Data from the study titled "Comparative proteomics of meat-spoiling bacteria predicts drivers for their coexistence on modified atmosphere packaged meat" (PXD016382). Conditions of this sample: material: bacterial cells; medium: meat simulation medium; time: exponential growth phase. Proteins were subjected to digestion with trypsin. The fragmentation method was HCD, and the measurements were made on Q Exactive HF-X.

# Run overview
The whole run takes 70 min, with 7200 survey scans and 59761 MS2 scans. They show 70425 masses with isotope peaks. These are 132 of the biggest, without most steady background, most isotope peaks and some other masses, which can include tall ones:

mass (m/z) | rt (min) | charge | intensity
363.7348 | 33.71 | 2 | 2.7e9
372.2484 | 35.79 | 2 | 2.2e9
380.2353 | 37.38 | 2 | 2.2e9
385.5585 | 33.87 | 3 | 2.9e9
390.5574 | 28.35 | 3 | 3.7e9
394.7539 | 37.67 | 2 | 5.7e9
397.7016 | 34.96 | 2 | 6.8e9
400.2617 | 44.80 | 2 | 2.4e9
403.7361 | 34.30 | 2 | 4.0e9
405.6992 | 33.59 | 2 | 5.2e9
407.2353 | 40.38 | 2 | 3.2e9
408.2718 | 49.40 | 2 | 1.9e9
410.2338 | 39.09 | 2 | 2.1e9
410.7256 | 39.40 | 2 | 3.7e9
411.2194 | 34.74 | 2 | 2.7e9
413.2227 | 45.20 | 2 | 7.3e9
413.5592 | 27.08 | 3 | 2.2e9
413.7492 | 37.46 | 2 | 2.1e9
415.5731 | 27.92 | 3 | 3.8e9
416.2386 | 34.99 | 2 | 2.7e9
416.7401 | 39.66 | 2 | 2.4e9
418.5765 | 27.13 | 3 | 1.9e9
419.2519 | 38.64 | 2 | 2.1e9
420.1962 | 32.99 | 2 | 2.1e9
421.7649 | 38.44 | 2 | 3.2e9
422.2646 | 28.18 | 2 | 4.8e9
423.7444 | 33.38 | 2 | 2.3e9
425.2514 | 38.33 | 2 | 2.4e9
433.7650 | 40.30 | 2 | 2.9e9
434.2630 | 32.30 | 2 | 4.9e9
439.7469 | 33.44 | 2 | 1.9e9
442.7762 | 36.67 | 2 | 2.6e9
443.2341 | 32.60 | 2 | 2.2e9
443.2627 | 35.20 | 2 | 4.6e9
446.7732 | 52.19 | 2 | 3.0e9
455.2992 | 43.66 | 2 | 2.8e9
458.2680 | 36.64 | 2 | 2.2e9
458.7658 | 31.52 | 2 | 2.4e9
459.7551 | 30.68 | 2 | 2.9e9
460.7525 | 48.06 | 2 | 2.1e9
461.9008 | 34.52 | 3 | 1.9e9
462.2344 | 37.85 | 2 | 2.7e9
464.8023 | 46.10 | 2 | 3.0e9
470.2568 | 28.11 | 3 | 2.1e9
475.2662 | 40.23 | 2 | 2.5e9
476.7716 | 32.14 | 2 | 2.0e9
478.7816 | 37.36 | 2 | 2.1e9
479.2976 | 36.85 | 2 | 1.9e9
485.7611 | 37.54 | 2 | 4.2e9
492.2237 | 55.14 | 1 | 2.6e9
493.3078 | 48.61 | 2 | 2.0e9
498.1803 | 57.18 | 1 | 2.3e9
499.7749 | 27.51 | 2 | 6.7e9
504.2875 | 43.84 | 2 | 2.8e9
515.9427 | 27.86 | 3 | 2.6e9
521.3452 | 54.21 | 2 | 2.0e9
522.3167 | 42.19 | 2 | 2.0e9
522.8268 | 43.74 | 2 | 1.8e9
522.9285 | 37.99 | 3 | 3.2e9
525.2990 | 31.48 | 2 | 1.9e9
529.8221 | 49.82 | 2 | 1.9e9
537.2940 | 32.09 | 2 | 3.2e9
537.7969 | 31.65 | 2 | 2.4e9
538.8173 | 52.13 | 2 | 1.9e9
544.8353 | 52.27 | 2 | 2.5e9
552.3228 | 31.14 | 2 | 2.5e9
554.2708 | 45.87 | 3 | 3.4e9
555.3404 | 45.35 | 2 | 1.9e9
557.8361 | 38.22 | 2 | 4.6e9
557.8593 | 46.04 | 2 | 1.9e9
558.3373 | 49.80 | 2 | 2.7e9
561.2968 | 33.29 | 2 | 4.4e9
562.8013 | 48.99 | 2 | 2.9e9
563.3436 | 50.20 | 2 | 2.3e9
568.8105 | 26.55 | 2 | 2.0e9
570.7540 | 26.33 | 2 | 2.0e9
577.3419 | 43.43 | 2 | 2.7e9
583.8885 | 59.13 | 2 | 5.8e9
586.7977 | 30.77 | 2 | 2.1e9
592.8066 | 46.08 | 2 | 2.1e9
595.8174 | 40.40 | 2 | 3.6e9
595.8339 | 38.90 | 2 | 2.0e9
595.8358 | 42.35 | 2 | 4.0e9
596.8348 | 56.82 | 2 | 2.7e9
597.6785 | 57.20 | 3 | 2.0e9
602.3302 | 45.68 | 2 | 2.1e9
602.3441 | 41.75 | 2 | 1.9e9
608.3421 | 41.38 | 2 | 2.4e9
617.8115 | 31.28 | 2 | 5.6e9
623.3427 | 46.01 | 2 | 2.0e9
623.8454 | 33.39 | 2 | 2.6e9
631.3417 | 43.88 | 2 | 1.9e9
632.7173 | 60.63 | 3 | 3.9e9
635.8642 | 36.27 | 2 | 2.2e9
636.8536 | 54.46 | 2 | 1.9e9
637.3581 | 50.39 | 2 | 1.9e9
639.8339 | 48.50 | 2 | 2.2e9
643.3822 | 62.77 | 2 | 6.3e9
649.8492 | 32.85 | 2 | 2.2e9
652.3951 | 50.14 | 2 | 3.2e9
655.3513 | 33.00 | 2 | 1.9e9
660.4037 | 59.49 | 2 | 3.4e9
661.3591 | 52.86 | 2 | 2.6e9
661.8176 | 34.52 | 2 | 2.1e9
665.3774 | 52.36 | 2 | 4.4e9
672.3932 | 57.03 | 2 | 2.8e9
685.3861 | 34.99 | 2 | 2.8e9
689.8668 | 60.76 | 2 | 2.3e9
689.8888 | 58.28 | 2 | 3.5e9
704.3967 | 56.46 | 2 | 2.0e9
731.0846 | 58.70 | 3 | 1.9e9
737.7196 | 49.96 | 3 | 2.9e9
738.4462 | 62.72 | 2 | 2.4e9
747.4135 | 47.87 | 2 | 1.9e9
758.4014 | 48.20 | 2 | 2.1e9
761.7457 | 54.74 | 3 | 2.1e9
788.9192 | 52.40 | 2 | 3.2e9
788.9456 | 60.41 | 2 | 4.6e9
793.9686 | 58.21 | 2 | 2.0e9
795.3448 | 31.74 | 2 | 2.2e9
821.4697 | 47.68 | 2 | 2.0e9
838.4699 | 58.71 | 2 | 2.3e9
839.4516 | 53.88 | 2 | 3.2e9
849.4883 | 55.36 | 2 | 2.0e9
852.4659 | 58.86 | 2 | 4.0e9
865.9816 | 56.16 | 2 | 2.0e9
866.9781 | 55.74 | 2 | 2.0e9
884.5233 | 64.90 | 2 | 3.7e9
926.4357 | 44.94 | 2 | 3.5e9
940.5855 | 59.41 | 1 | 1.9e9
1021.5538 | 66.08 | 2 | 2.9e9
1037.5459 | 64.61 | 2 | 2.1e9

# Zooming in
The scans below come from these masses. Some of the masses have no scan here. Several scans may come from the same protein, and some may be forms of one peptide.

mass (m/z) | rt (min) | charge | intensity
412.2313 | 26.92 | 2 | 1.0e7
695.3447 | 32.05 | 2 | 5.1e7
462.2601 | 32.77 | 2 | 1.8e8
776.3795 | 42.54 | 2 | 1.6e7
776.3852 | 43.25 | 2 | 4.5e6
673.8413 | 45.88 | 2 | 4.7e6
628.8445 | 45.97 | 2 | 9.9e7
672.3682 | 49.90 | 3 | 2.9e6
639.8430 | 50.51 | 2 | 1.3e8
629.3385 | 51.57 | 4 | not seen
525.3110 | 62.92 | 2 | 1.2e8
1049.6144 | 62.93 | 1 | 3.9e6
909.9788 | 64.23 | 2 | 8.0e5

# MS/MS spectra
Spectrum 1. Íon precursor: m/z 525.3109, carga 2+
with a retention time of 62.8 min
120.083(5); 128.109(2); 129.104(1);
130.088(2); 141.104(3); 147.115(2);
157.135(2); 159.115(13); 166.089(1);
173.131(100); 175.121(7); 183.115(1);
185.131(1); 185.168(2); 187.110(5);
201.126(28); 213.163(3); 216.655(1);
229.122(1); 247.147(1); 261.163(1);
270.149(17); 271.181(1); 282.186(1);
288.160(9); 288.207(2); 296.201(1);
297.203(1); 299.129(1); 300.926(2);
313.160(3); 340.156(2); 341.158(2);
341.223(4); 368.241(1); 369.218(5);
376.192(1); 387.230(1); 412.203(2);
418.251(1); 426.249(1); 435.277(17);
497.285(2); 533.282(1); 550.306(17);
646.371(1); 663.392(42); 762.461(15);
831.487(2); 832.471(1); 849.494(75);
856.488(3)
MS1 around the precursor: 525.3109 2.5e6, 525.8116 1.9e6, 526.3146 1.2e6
Peptide call: SLSVLDFLR (0.99)
Protein: Tyrosine--tRNA ligase (tyrS, A0A1D2LXI2)
Fragment ions: [(175.121, "y1"), (288.207, "y2"), (435.277, "y3"), (550.306, "y4"), (663.392, "y5"), (762.461, "y6"), (849.494, "y7"), (201.126, "b2"), (288.160, "b3"), (387.230, "b4"), (271.181, "y2-NH3"), (418.251, "y3-NH3"), (533.282, "y4-NH3"), (646.371, "y5-NH3"), (831.487, "y7-H2O"), (832.471, "y7-NH3"), (183.115, "b2-H2O"), (270.149, "b3-H2O"), (369.218, "b4-H2O"), (173.131, "a2"), (159.115, "int. SV-CO"), (185.168, "int. VL-CO"), (187.110, "int. SV"), (213.163, "int. VL"), (229.122, "int. LD"), (261.163, "int. FL"), (376.192, "int. LDF"), (120.083, "immonium F")]

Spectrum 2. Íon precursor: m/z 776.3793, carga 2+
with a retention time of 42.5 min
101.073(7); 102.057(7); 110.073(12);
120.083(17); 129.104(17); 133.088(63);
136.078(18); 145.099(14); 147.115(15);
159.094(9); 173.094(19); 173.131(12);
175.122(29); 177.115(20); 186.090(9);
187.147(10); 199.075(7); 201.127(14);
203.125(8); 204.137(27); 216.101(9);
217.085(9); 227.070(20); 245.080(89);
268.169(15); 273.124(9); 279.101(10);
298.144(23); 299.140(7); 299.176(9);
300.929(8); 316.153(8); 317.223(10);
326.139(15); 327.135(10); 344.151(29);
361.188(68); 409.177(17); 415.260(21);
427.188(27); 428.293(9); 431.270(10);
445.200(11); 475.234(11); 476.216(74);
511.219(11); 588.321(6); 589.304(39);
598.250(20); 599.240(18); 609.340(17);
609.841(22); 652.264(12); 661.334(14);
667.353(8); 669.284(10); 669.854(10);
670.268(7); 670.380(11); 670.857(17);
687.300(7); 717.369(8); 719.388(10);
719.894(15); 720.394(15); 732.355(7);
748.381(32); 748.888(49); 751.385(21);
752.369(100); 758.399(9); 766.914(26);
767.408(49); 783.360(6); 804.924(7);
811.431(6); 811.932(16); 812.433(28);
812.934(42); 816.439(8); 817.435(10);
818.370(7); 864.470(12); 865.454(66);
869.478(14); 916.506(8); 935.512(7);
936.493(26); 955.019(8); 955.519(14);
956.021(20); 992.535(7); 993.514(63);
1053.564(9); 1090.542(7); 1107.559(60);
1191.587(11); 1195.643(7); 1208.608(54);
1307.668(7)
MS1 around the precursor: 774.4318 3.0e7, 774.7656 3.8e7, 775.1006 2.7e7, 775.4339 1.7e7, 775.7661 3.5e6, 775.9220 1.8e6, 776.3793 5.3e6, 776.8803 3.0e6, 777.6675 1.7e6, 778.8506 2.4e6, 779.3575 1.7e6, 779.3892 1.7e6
Peptide call: EDVTNGAIYIN(+0.98)GER (0.98)
Protein: Tyrosine--tRNA ligase (tyrS, A0A1D2LXI2)
Fragment ions: [(175.122, "y1"), (361.188, "y3"), (476.216, "y4"), (589.304, "y5"), (752.369, "y6"), (865.454, "y7"), (936.493, "y8"), (993.514, "y9"), (1107.559, "y10"), (1208.608, "y11"), (1307.668, "y12"), (245.080, "b2"), (344.151, "b3"), (445.200, "b4"), (687.300, "b7"), (1090.542, "y10-NH3"), (1191.587, "y11-NH3"), (227.070, "b2-H2O"), (326.139, "b3-H2O"), (427.188, "b4-H2O"), (598.250, "b6-H2O"), (599.240, "b6-NH3"), (783.360, "b8-NH3"), (102.057, "a1"), (217.085, "a2"), (316.153, "a3"), (173.131, "int. VT-CO"), (201.127, "int. VT"), (216.101, "int. TN"), (273.124, "int. TNG"), (136.078, "immonium Y")]

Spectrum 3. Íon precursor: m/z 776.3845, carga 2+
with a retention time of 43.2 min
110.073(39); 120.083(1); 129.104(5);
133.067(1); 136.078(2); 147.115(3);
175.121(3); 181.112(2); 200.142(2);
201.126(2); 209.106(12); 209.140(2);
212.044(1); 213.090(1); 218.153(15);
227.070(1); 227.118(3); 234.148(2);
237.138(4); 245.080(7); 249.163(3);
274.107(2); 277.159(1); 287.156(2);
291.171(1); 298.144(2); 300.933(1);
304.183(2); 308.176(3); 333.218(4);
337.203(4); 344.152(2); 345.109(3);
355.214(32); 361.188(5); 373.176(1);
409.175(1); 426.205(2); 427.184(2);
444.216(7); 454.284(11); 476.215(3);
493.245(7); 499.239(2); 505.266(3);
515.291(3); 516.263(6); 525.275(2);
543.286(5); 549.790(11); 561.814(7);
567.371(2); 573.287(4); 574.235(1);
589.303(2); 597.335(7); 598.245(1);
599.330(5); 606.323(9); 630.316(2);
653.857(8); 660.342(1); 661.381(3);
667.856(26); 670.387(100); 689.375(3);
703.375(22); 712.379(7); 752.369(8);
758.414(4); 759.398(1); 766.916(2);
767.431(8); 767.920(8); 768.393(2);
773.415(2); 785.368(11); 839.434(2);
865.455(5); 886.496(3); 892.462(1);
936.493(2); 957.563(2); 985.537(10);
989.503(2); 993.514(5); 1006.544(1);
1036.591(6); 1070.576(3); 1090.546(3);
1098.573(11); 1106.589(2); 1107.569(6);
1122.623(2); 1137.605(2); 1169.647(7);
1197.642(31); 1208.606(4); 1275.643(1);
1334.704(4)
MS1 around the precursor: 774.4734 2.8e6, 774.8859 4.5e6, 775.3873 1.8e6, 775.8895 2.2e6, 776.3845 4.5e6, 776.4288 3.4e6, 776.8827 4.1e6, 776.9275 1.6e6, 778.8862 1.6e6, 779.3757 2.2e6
The same precursor as scan 2. The peaks in common include scan 2's y4, y5, y6, y7, y8, y9, y10 and y11.
Peptide call: EDVTNGAIYIN(+0.98)GER (0.90)
Protein: Tyrosine--tRNA ligase (tyrS, A0A1D2LXI2)
Fragment ions: [(175.121, "y1"), (361.188, "y3"), (476.215, "y4"), (589.303, "y5"), (752.369, "y6"), (865.455, "y7"), (936.493, "y8"), (993.514, "y9"), (1107.569, "y10"), (1208.606, "y11"), (245.080, "b2"), (344.152, "b3"), (227.070, "b2-H2O"), (427.184, "b4-H2O"), (136.078, "immonium Y")]

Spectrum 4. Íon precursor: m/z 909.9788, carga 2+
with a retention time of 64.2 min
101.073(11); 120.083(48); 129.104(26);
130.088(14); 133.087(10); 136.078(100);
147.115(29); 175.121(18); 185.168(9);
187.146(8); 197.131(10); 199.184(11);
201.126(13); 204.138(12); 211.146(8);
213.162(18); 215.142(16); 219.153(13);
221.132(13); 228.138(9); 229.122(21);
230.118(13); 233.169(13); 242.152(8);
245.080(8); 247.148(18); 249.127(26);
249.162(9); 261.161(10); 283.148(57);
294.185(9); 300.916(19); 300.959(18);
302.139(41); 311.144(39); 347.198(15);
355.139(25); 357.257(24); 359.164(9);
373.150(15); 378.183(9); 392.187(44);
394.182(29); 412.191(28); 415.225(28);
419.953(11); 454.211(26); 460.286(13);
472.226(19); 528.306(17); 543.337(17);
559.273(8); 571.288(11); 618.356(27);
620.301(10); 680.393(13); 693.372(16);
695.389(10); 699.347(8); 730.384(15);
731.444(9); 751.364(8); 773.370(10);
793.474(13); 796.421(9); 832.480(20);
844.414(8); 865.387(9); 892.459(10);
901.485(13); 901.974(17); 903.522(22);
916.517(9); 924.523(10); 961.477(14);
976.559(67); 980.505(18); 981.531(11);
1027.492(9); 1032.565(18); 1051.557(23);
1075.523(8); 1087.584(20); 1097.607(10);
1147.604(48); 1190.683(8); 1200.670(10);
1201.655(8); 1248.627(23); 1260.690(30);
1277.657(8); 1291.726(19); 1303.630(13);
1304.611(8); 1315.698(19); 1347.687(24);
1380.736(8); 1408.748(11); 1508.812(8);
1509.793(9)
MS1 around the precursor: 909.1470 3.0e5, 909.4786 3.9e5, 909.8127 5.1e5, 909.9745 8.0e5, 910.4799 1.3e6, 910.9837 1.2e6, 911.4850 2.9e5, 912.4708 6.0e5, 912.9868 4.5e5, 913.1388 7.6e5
Peptide call: YFTFLDEATISALAEK (0.99)
Protein: Tyrosine--tRNA ligase (tyrS, A0A1D2LXI2)
Fragment ions: [(147.115, "y1"), (347.198, "y3"), (460.286, "y4"), (618.356, "y6"), (731.444, "y7"), (832.480, "y8"), (903.522, "y9"), (1032.565, "y10"), (1147.604, "y11"), (1260.690, "y12"), (1508.812, "y14"), (311.144, "b2"), (412.191, "b3"), (559.273, "b4"), (129.104, "y1-H2O"), (130.088, "y1-NH3"), (695.389, "y13-H2O²⁺"), (394.182, "b3-H2O"), (283.148, "a2"), (302.139, "int. EAT"), (415.225, "int. EATI"), (120.083, "immonium F"), (136.078, "immonium Y")]
Looks chimeric with: LDYLDLYMIHWPIK, 2+, precursor 910.49. Ions: b2 229.122, y3 357.257, b3 392.187, y4 543.337, b5 620.301, y7 924.523, b8 1027.492

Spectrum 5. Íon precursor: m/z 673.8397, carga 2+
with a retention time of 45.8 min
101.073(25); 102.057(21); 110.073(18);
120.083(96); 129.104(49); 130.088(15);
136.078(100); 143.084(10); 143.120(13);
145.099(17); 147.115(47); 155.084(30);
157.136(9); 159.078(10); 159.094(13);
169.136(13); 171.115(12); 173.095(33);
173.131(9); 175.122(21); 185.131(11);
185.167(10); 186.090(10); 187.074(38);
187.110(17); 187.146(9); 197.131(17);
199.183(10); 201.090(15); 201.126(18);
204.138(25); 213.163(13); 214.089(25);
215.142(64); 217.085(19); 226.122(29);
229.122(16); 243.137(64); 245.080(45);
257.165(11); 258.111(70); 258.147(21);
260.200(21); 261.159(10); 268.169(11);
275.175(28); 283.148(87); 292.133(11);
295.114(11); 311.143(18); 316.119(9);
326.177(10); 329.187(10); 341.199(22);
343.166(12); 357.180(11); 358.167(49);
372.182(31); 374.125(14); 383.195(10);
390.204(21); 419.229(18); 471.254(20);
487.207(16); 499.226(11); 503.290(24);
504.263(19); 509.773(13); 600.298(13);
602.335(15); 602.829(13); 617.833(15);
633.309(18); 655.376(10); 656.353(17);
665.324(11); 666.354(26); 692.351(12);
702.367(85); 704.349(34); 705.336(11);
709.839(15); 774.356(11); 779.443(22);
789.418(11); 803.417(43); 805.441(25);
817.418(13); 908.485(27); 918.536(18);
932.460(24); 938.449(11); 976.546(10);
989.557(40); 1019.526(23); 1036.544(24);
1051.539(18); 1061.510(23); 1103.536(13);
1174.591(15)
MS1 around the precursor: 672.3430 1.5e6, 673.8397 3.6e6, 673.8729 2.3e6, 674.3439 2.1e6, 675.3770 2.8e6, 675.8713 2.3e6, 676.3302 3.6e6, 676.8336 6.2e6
Peptide call: FYQELYLDQK (0.90)
Protein: LysR family transcriptional regulator (CNY62_05625, A0A1D2KJQ2)
Fragment ions: [(147.115, "y1"), (275.175, "y2"), (390.204, "y3"), (503.290, "y4"), (666.354, "y5"), (779.443, "y6"), (908.485, "y7"), (1036.544, "y8"), (311.143, "b2"), (129.104, "y1-H2O"), (130.088, "y1-NH3"), (257.165, "y2-H2O"), (258.147, "y2-NH3"), (1019.526, "y8-NH3"), (509.773, "y8-H2O²⁺"), (283.148, "a2"), (357.180, "int. LDQ"), (101.073, "immonium Q"), (102.057, "immonium E"), (120.083, "immonium F"), (136.078, "immonium Y")]

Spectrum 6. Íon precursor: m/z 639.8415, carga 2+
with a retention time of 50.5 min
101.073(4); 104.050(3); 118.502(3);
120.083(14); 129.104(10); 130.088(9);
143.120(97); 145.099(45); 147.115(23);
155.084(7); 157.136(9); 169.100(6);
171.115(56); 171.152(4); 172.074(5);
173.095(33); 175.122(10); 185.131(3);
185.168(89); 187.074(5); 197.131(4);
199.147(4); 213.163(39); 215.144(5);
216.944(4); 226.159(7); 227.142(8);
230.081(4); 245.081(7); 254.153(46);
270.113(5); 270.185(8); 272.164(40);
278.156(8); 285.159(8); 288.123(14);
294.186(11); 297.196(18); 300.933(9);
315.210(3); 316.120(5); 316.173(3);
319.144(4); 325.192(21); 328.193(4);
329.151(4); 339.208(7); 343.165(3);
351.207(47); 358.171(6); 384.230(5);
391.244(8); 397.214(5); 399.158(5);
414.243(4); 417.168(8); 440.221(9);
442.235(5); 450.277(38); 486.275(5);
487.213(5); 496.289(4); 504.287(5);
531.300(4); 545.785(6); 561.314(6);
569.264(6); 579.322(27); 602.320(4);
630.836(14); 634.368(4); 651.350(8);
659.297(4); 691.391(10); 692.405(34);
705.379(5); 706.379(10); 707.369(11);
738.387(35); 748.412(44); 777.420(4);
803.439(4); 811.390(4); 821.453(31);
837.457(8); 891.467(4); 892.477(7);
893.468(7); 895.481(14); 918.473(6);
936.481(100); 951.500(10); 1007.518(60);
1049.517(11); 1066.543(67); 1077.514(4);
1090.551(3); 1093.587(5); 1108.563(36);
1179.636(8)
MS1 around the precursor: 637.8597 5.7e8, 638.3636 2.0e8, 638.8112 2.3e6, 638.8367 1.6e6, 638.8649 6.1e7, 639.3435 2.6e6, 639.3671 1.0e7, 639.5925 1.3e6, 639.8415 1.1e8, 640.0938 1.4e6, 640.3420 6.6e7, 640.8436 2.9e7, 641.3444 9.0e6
Peptide call: GLTADEIEVGFK (0.99)
Protein: Tyrosine--tRNA ligase (tyrS, A0A1D2LXI2)
Fragment ions: [(147.115, "y1"), (294.186, "y2"), (351.207, "y3"), (450.277, "y4"), (579.322, "y5"), (692.405, "y6"), (821.453, "y7"), (936.481, "y8"), (1007.518, "y9"), (1108.563, "y10"), (171.115, "b2"), (272.164, "b3"), (129.104, "y1-H2O"), (130.088, "y1-NH3"), (561.314, "y5-H2O"), (803.439, "y7-H2O"), (918.473, "y8-H2O"), (1090.551, "y10-H2O"), (545.785, "y10-H2O²⁺"), (602.320, "y11-H2O²⁺"), (254.153, "b3-H2O"), (325.192, "b4-H2O"), (440.221, "b5-H2O"), (569.264, "b6-H2O"), (811.390, "b8-H2O"), (143.120, "a2"), (630.836, "prec-H2O²⁺"), (145.099, "int. TA-CO"), (155.084, "int. TA-H2O"), (173.095, "int. TA"), (187.074, "int. AD"), (197.131, "int. LT-H2O"), (215.144, "int. LT"), (245.081, "int. DE"), (270.113, "int. TAD-H2O"), (288.123, "int. TAD"), (316.120, "int. ADE"), (417.168, "int. TADE"), (487.213, "int. DEIE"), (120.083, "immonium F")]

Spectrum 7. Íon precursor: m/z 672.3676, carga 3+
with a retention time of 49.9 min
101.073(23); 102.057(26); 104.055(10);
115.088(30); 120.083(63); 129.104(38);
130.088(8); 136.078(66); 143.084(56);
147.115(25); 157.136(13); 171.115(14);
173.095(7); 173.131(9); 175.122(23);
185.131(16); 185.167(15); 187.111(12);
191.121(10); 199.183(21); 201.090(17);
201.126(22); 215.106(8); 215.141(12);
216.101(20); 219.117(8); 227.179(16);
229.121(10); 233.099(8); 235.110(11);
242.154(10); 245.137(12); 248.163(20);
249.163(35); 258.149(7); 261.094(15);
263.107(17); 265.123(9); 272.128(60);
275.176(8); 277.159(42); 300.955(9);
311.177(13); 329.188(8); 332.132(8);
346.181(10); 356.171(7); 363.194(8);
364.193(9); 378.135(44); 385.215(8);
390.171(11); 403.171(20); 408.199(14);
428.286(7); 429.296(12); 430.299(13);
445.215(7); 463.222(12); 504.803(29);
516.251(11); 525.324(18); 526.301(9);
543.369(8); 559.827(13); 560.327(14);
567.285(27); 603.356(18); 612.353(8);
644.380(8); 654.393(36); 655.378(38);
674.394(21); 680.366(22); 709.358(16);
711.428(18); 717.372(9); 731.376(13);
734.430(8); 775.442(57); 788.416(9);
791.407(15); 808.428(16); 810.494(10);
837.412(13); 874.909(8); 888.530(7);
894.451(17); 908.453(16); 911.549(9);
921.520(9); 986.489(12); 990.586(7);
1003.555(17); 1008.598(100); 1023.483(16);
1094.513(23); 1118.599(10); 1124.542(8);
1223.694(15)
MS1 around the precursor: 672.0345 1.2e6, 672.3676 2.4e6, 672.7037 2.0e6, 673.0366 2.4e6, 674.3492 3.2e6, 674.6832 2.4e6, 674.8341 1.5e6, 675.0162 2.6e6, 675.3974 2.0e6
Peptide call: AAEMLYLSQPTVSVHIQK (0.99)
Protein: LysR family transcriptional regulator (CNY62_05625, A0A1D2KJQ2)
Fragment ions: [(147.115, "y1"), (275.176, "y2"), (525.324, "y4"), (711.428, "y6"), (810.494, "y7"), (911.549, "y8"), (1008.598, "y9"), (504.803, "y9²⁺"), (1223.694, "y11"), (612.353, "y11²⁺"), (143.084, "b2"), (272.128, "b3"), (403.171, "b4"), (516.251, "b5"), (129.104, "y1-H2O"), (130.088, "y1-NH3"), (258.149, "y2-NH3"), (990.586, "y9-H2O"), (559.827, "y10-H2O²⁺"), (115.088, "a2"), (311.177, "int. LSQ-H2O"), (329.188, "int. LSQ"), (332.132, "int. AEM"), (346.181, "int. YLS-H2O"), (364.193, "int. YLS"), (385.215, "int. PTVS"), (408.199, "int. MLY"), (445.215, "int. AEML"), (101.073, "immonium Q"), (102.057, "immonium E"), (104.055, "immonium M"), (136.078, "immonium Y"), (560.327, "y10-H2O²⁺ 13C")]

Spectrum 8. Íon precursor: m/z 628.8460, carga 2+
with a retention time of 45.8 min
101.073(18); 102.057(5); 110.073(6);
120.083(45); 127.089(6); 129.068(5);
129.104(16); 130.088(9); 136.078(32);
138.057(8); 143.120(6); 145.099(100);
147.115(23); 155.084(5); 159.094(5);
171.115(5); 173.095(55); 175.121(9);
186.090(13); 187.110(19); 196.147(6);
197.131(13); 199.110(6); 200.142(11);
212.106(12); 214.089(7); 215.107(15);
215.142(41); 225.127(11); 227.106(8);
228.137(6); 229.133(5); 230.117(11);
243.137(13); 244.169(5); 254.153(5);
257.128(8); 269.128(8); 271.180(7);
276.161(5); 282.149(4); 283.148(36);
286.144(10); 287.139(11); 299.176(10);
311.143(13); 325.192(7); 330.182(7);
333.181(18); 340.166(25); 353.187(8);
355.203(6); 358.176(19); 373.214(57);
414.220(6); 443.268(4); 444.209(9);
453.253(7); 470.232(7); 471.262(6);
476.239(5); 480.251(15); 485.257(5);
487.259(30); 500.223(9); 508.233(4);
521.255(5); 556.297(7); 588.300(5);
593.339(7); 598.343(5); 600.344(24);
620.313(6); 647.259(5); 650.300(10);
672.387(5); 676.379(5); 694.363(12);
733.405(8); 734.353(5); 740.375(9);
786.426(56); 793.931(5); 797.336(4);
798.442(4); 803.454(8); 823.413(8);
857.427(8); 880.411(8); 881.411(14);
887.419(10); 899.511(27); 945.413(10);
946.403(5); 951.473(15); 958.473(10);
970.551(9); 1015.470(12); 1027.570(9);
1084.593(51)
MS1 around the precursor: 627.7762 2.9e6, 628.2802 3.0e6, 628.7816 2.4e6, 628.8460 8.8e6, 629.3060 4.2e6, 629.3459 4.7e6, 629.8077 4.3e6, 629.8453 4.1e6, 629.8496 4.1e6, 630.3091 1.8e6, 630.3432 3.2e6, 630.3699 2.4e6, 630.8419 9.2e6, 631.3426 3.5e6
Peptide call: TAGGAIWLNPEK (0.99)
Protein: Tyrosine--tRNA ligase (tyrS, A0A1D2LXI2)
Fragment ions: [(147.115, "y1"), (276.161, "y2"), (373.214, "y3"), (487.259, "y4"), (600.344, "y5"), (786.426, "y6"), (899.511, "y7"), (970.551, "y8"), (1027.570, "y9"), (1084.593, "y10"), (173.095, "b2"), (230.117, "b3"), (287.139, "b4"), (358.176, "b5"), (471.262, "b6"), (129.104, "y1-H2O"), (130.088, "y1-NH3"), (355.203, "y3-H2O"), (470.232, "y4-NH3"), (155.084, "b2-H2O"), (212.106, "b3-H2O"), (269.128, "b4-H2O"), (340.166, "b5-H2O"), (453.253, "b6-H2O"), (145.099, "a2"), (330.182, "a5"), (443.268, "a6"), (101.073, "int. AG-CO"), (129.068, "int. AG"), (186.090, "int. AGG"), (199.110, "int. PE-CO"), (200.142, "int. LN-CO"), (227.106, "int. PE"), (228.137, "int. LN"), (257.128, "int. AGGA"), (299.176, "int. GGAI"), (325.192, "int. LNP"), (414.220, "int. WLN"), (102.057, "immonium E"), (159.094, "immonium W")]

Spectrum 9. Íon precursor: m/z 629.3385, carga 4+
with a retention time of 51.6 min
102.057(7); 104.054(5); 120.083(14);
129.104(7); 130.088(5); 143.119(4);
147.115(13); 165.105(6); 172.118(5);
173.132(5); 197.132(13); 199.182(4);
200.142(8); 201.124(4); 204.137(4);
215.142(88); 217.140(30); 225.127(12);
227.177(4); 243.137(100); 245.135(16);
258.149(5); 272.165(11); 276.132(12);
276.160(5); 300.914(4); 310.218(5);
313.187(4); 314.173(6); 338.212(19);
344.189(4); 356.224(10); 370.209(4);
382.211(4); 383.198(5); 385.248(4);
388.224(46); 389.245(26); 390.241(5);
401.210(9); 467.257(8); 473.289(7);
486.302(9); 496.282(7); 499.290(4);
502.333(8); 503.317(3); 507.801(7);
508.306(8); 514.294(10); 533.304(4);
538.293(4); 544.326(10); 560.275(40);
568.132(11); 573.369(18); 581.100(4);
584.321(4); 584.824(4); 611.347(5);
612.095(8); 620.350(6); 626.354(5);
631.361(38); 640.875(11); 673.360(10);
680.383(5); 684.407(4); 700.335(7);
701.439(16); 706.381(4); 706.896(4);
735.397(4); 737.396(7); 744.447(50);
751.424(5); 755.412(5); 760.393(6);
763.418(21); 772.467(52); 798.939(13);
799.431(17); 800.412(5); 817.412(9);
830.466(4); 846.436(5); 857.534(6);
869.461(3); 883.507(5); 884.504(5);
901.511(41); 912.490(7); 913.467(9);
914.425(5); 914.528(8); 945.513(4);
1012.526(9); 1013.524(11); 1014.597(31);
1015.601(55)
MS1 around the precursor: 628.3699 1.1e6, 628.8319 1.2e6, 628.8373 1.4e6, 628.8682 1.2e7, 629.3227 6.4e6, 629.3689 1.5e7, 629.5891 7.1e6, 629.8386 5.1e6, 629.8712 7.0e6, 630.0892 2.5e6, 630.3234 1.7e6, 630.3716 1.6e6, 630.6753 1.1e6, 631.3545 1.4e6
Peptide call: FQLAGHRPIFLMGGATGSIGDPSGK (0.99)
Protein: Tyrosine--tRNA ligase (tyrS, A0A1D2LXI2)
Fragment ions: [(147.115, "y1"), (204.137, "y2"), (388.224, "y4"), (560.275, "y6"), (673.360, "y7"), (760.393, "y8"), (817.412, "y9"), (640.875, "b11²⁺"), (763.418, "b14²⁺"), (798.939, "b15²⁺"), (129.104, "y1-H2O"), (130.088, "y1-NH3"), (370.209, "y4-H2O"), (869.461, "b17-NH3²⁺"), (912.490, "b18-H2O²⁺"), (104.054, "immonium M"), (120.083, "immonium F")]

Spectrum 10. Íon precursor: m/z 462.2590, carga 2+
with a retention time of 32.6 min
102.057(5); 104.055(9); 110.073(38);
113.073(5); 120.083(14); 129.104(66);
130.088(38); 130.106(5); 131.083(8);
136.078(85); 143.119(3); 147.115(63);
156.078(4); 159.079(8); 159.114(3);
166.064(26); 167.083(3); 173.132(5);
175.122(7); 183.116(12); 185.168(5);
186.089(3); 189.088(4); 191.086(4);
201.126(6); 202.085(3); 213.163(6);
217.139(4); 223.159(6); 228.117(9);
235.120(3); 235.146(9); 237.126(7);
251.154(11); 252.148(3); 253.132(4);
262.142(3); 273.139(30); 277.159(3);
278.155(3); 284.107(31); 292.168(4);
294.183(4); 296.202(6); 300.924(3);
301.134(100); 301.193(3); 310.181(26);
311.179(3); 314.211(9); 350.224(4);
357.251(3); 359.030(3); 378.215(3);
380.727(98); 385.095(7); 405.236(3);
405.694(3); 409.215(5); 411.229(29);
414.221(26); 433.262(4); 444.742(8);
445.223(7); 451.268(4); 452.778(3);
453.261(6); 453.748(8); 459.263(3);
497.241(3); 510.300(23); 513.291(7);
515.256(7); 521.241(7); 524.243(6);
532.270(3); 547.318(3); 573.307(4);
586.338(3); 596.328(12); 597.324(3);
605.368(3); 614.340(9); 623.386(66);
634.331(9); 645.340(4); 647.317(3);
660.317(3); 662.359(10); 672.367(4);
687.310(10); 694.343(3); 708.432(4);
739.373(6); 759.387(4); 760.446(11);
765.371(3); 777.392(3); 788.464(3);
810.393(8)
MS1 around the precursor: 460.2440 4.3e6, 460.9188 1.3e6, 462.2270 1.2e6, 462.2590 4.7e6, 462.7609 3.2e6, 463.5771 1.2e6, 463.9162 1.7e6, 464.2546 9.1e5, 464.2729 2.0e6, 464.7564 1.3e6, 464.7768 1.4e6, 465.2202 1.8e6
Peptide call: YHLVTYK (0.99)
Protein: Tyrosine--tRNA ligase (tyrS, A0A1D2LXI2)
Fragment ions: [(147.115, "y1"), (310.181, "y2"), (411.229, "y3"), (510.300, "y4"), (623.386, "y5"), (760.446, "y6"), (380.727, "y6²⁺"), (301.134, "b2"), (414.221, "b3"), (513.291, "b4"), (614.340, "b5"), (129.104, "y1-H2O"), (130.088, "y1-NH3"), (292.168, "y2-H2O"), (596.328, "b5-H2O"), (759.387, "b6-H2O"), (273.139, "a2"), (453.748, "prec-NH3²⁺"), (173.132, "int. VT-CO"), (183.116, "int. VT-H2O"), (185.168, "int. LV-CO"), (201.126, "int. VT"), (213.163, "int. LV"), (223.159, "int. HL-CO"), (251.154, "int. HL"), (296.202, "int. LVT-H2O"), (314.211, "int. LVT"), (350.224, "int. HLV"), (110.073, "immonium H"), (136.078, "immonium Y"), (130.106, "y1-H2O 13C")]

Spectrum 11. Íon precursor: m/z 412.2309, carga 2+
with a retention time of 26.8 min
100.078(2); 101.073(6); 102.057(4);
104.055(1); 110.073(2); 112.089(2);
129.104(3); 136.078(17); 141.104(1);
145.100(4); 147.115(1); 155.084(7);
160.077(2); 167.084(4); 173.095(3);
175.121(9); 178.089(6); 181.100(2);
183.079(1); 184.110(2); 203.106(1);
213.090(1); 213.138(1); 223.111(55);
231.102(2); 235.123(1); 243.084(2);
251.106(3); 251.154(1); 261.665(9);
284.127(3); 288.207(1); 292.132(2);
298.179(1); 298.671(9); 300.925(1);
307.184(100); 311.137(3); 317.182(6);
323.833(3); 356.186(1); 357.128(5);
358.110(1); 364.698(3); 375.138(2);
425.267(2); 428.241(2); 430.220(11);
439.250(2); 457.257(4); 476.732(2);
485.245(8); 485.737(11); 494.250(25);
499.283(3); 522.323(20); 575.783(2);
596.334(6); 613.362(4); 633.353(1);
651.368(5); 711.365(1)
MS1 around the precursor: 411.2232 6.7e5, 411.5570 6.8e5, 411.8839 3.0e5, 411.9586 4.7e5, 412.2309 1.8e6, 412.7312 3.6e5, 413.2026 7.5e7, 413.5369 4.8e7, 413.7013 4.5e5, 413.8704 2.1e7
Peptide call: ATEPHLR (0.98)
Protein: Tyrosine--tRNA ligase (tyrS, A0A1D2LXI2)
Fragment ions: [(175.121, "y1"), (288.207, "y2"), (425.267, "y3"), (522.323, "y4"), (261.665, "y4²⁺"), (651.368, "y5"), (173.095, "b2"), (633.353, "y5-H2O"), (317.182, "y5-H2O²⁺"), (155.084, "b2-H2O"), (284.127, "b3-H2O"), (145.100, "a2"), (102.057, "immonium E"), (110.073, "immonium H"), (112.089, "immonium R-NH3")]

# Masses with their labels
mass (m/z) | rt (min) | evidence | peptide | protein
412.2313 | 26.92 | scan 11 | ATEPHLR | tyrS
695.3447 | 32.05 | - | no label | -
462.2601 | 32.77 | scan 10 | YHLVTYK | tyrS
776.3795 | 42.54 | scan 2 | EDVTNGAIYIN(+0.98)GER | tyrS
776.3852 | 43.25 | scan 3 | EDVTNGAIYIN(+0.98)GER | tyrS
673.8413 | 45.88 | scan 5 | FYQELYLDQK | LysR family transcriptional regulator (A0A1D2KJQ2)
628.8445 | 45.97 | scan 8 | TAGGAIWLNPEK | tyrS
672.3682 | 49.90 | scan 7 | AAEMLYLSQPTVSVHIQK | LysR family transcriptional regulator (A0A1D2KJQ2)
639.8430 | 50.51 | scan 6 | GLTADEIEVGFK | tyrS
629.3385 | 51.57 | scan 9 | FQLAGHRPIFLMGGATGSIGDPSGK | tyrS
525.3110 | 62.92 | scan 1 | SLSVLDFLR | tyrS
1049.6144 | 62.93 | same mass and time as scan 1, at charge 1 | SLSVLDFLR | tyrS
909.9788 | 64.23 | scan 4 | YFTFLDEATISALAEK | tyrS

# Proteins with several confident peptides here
- Scans 1, 2, 3, 4, 6, 8, 9, 10 and 11: 8 peptides of Tyrosine--tRNA ligase (tyrS, A0A1D2LXI2). These scans cover residues 58-82, 128-136, 234-245, 269-284, 286-292, 329-340, 373-386 and 414-420 of its 420 residues.
- Scans 5 and 7: 2 peptides of LysR family transcriptional regulator (CNY62_05625, A0A1D2KJQ2). These scans cover residues 20-37 and 186-195 of its 276 residues.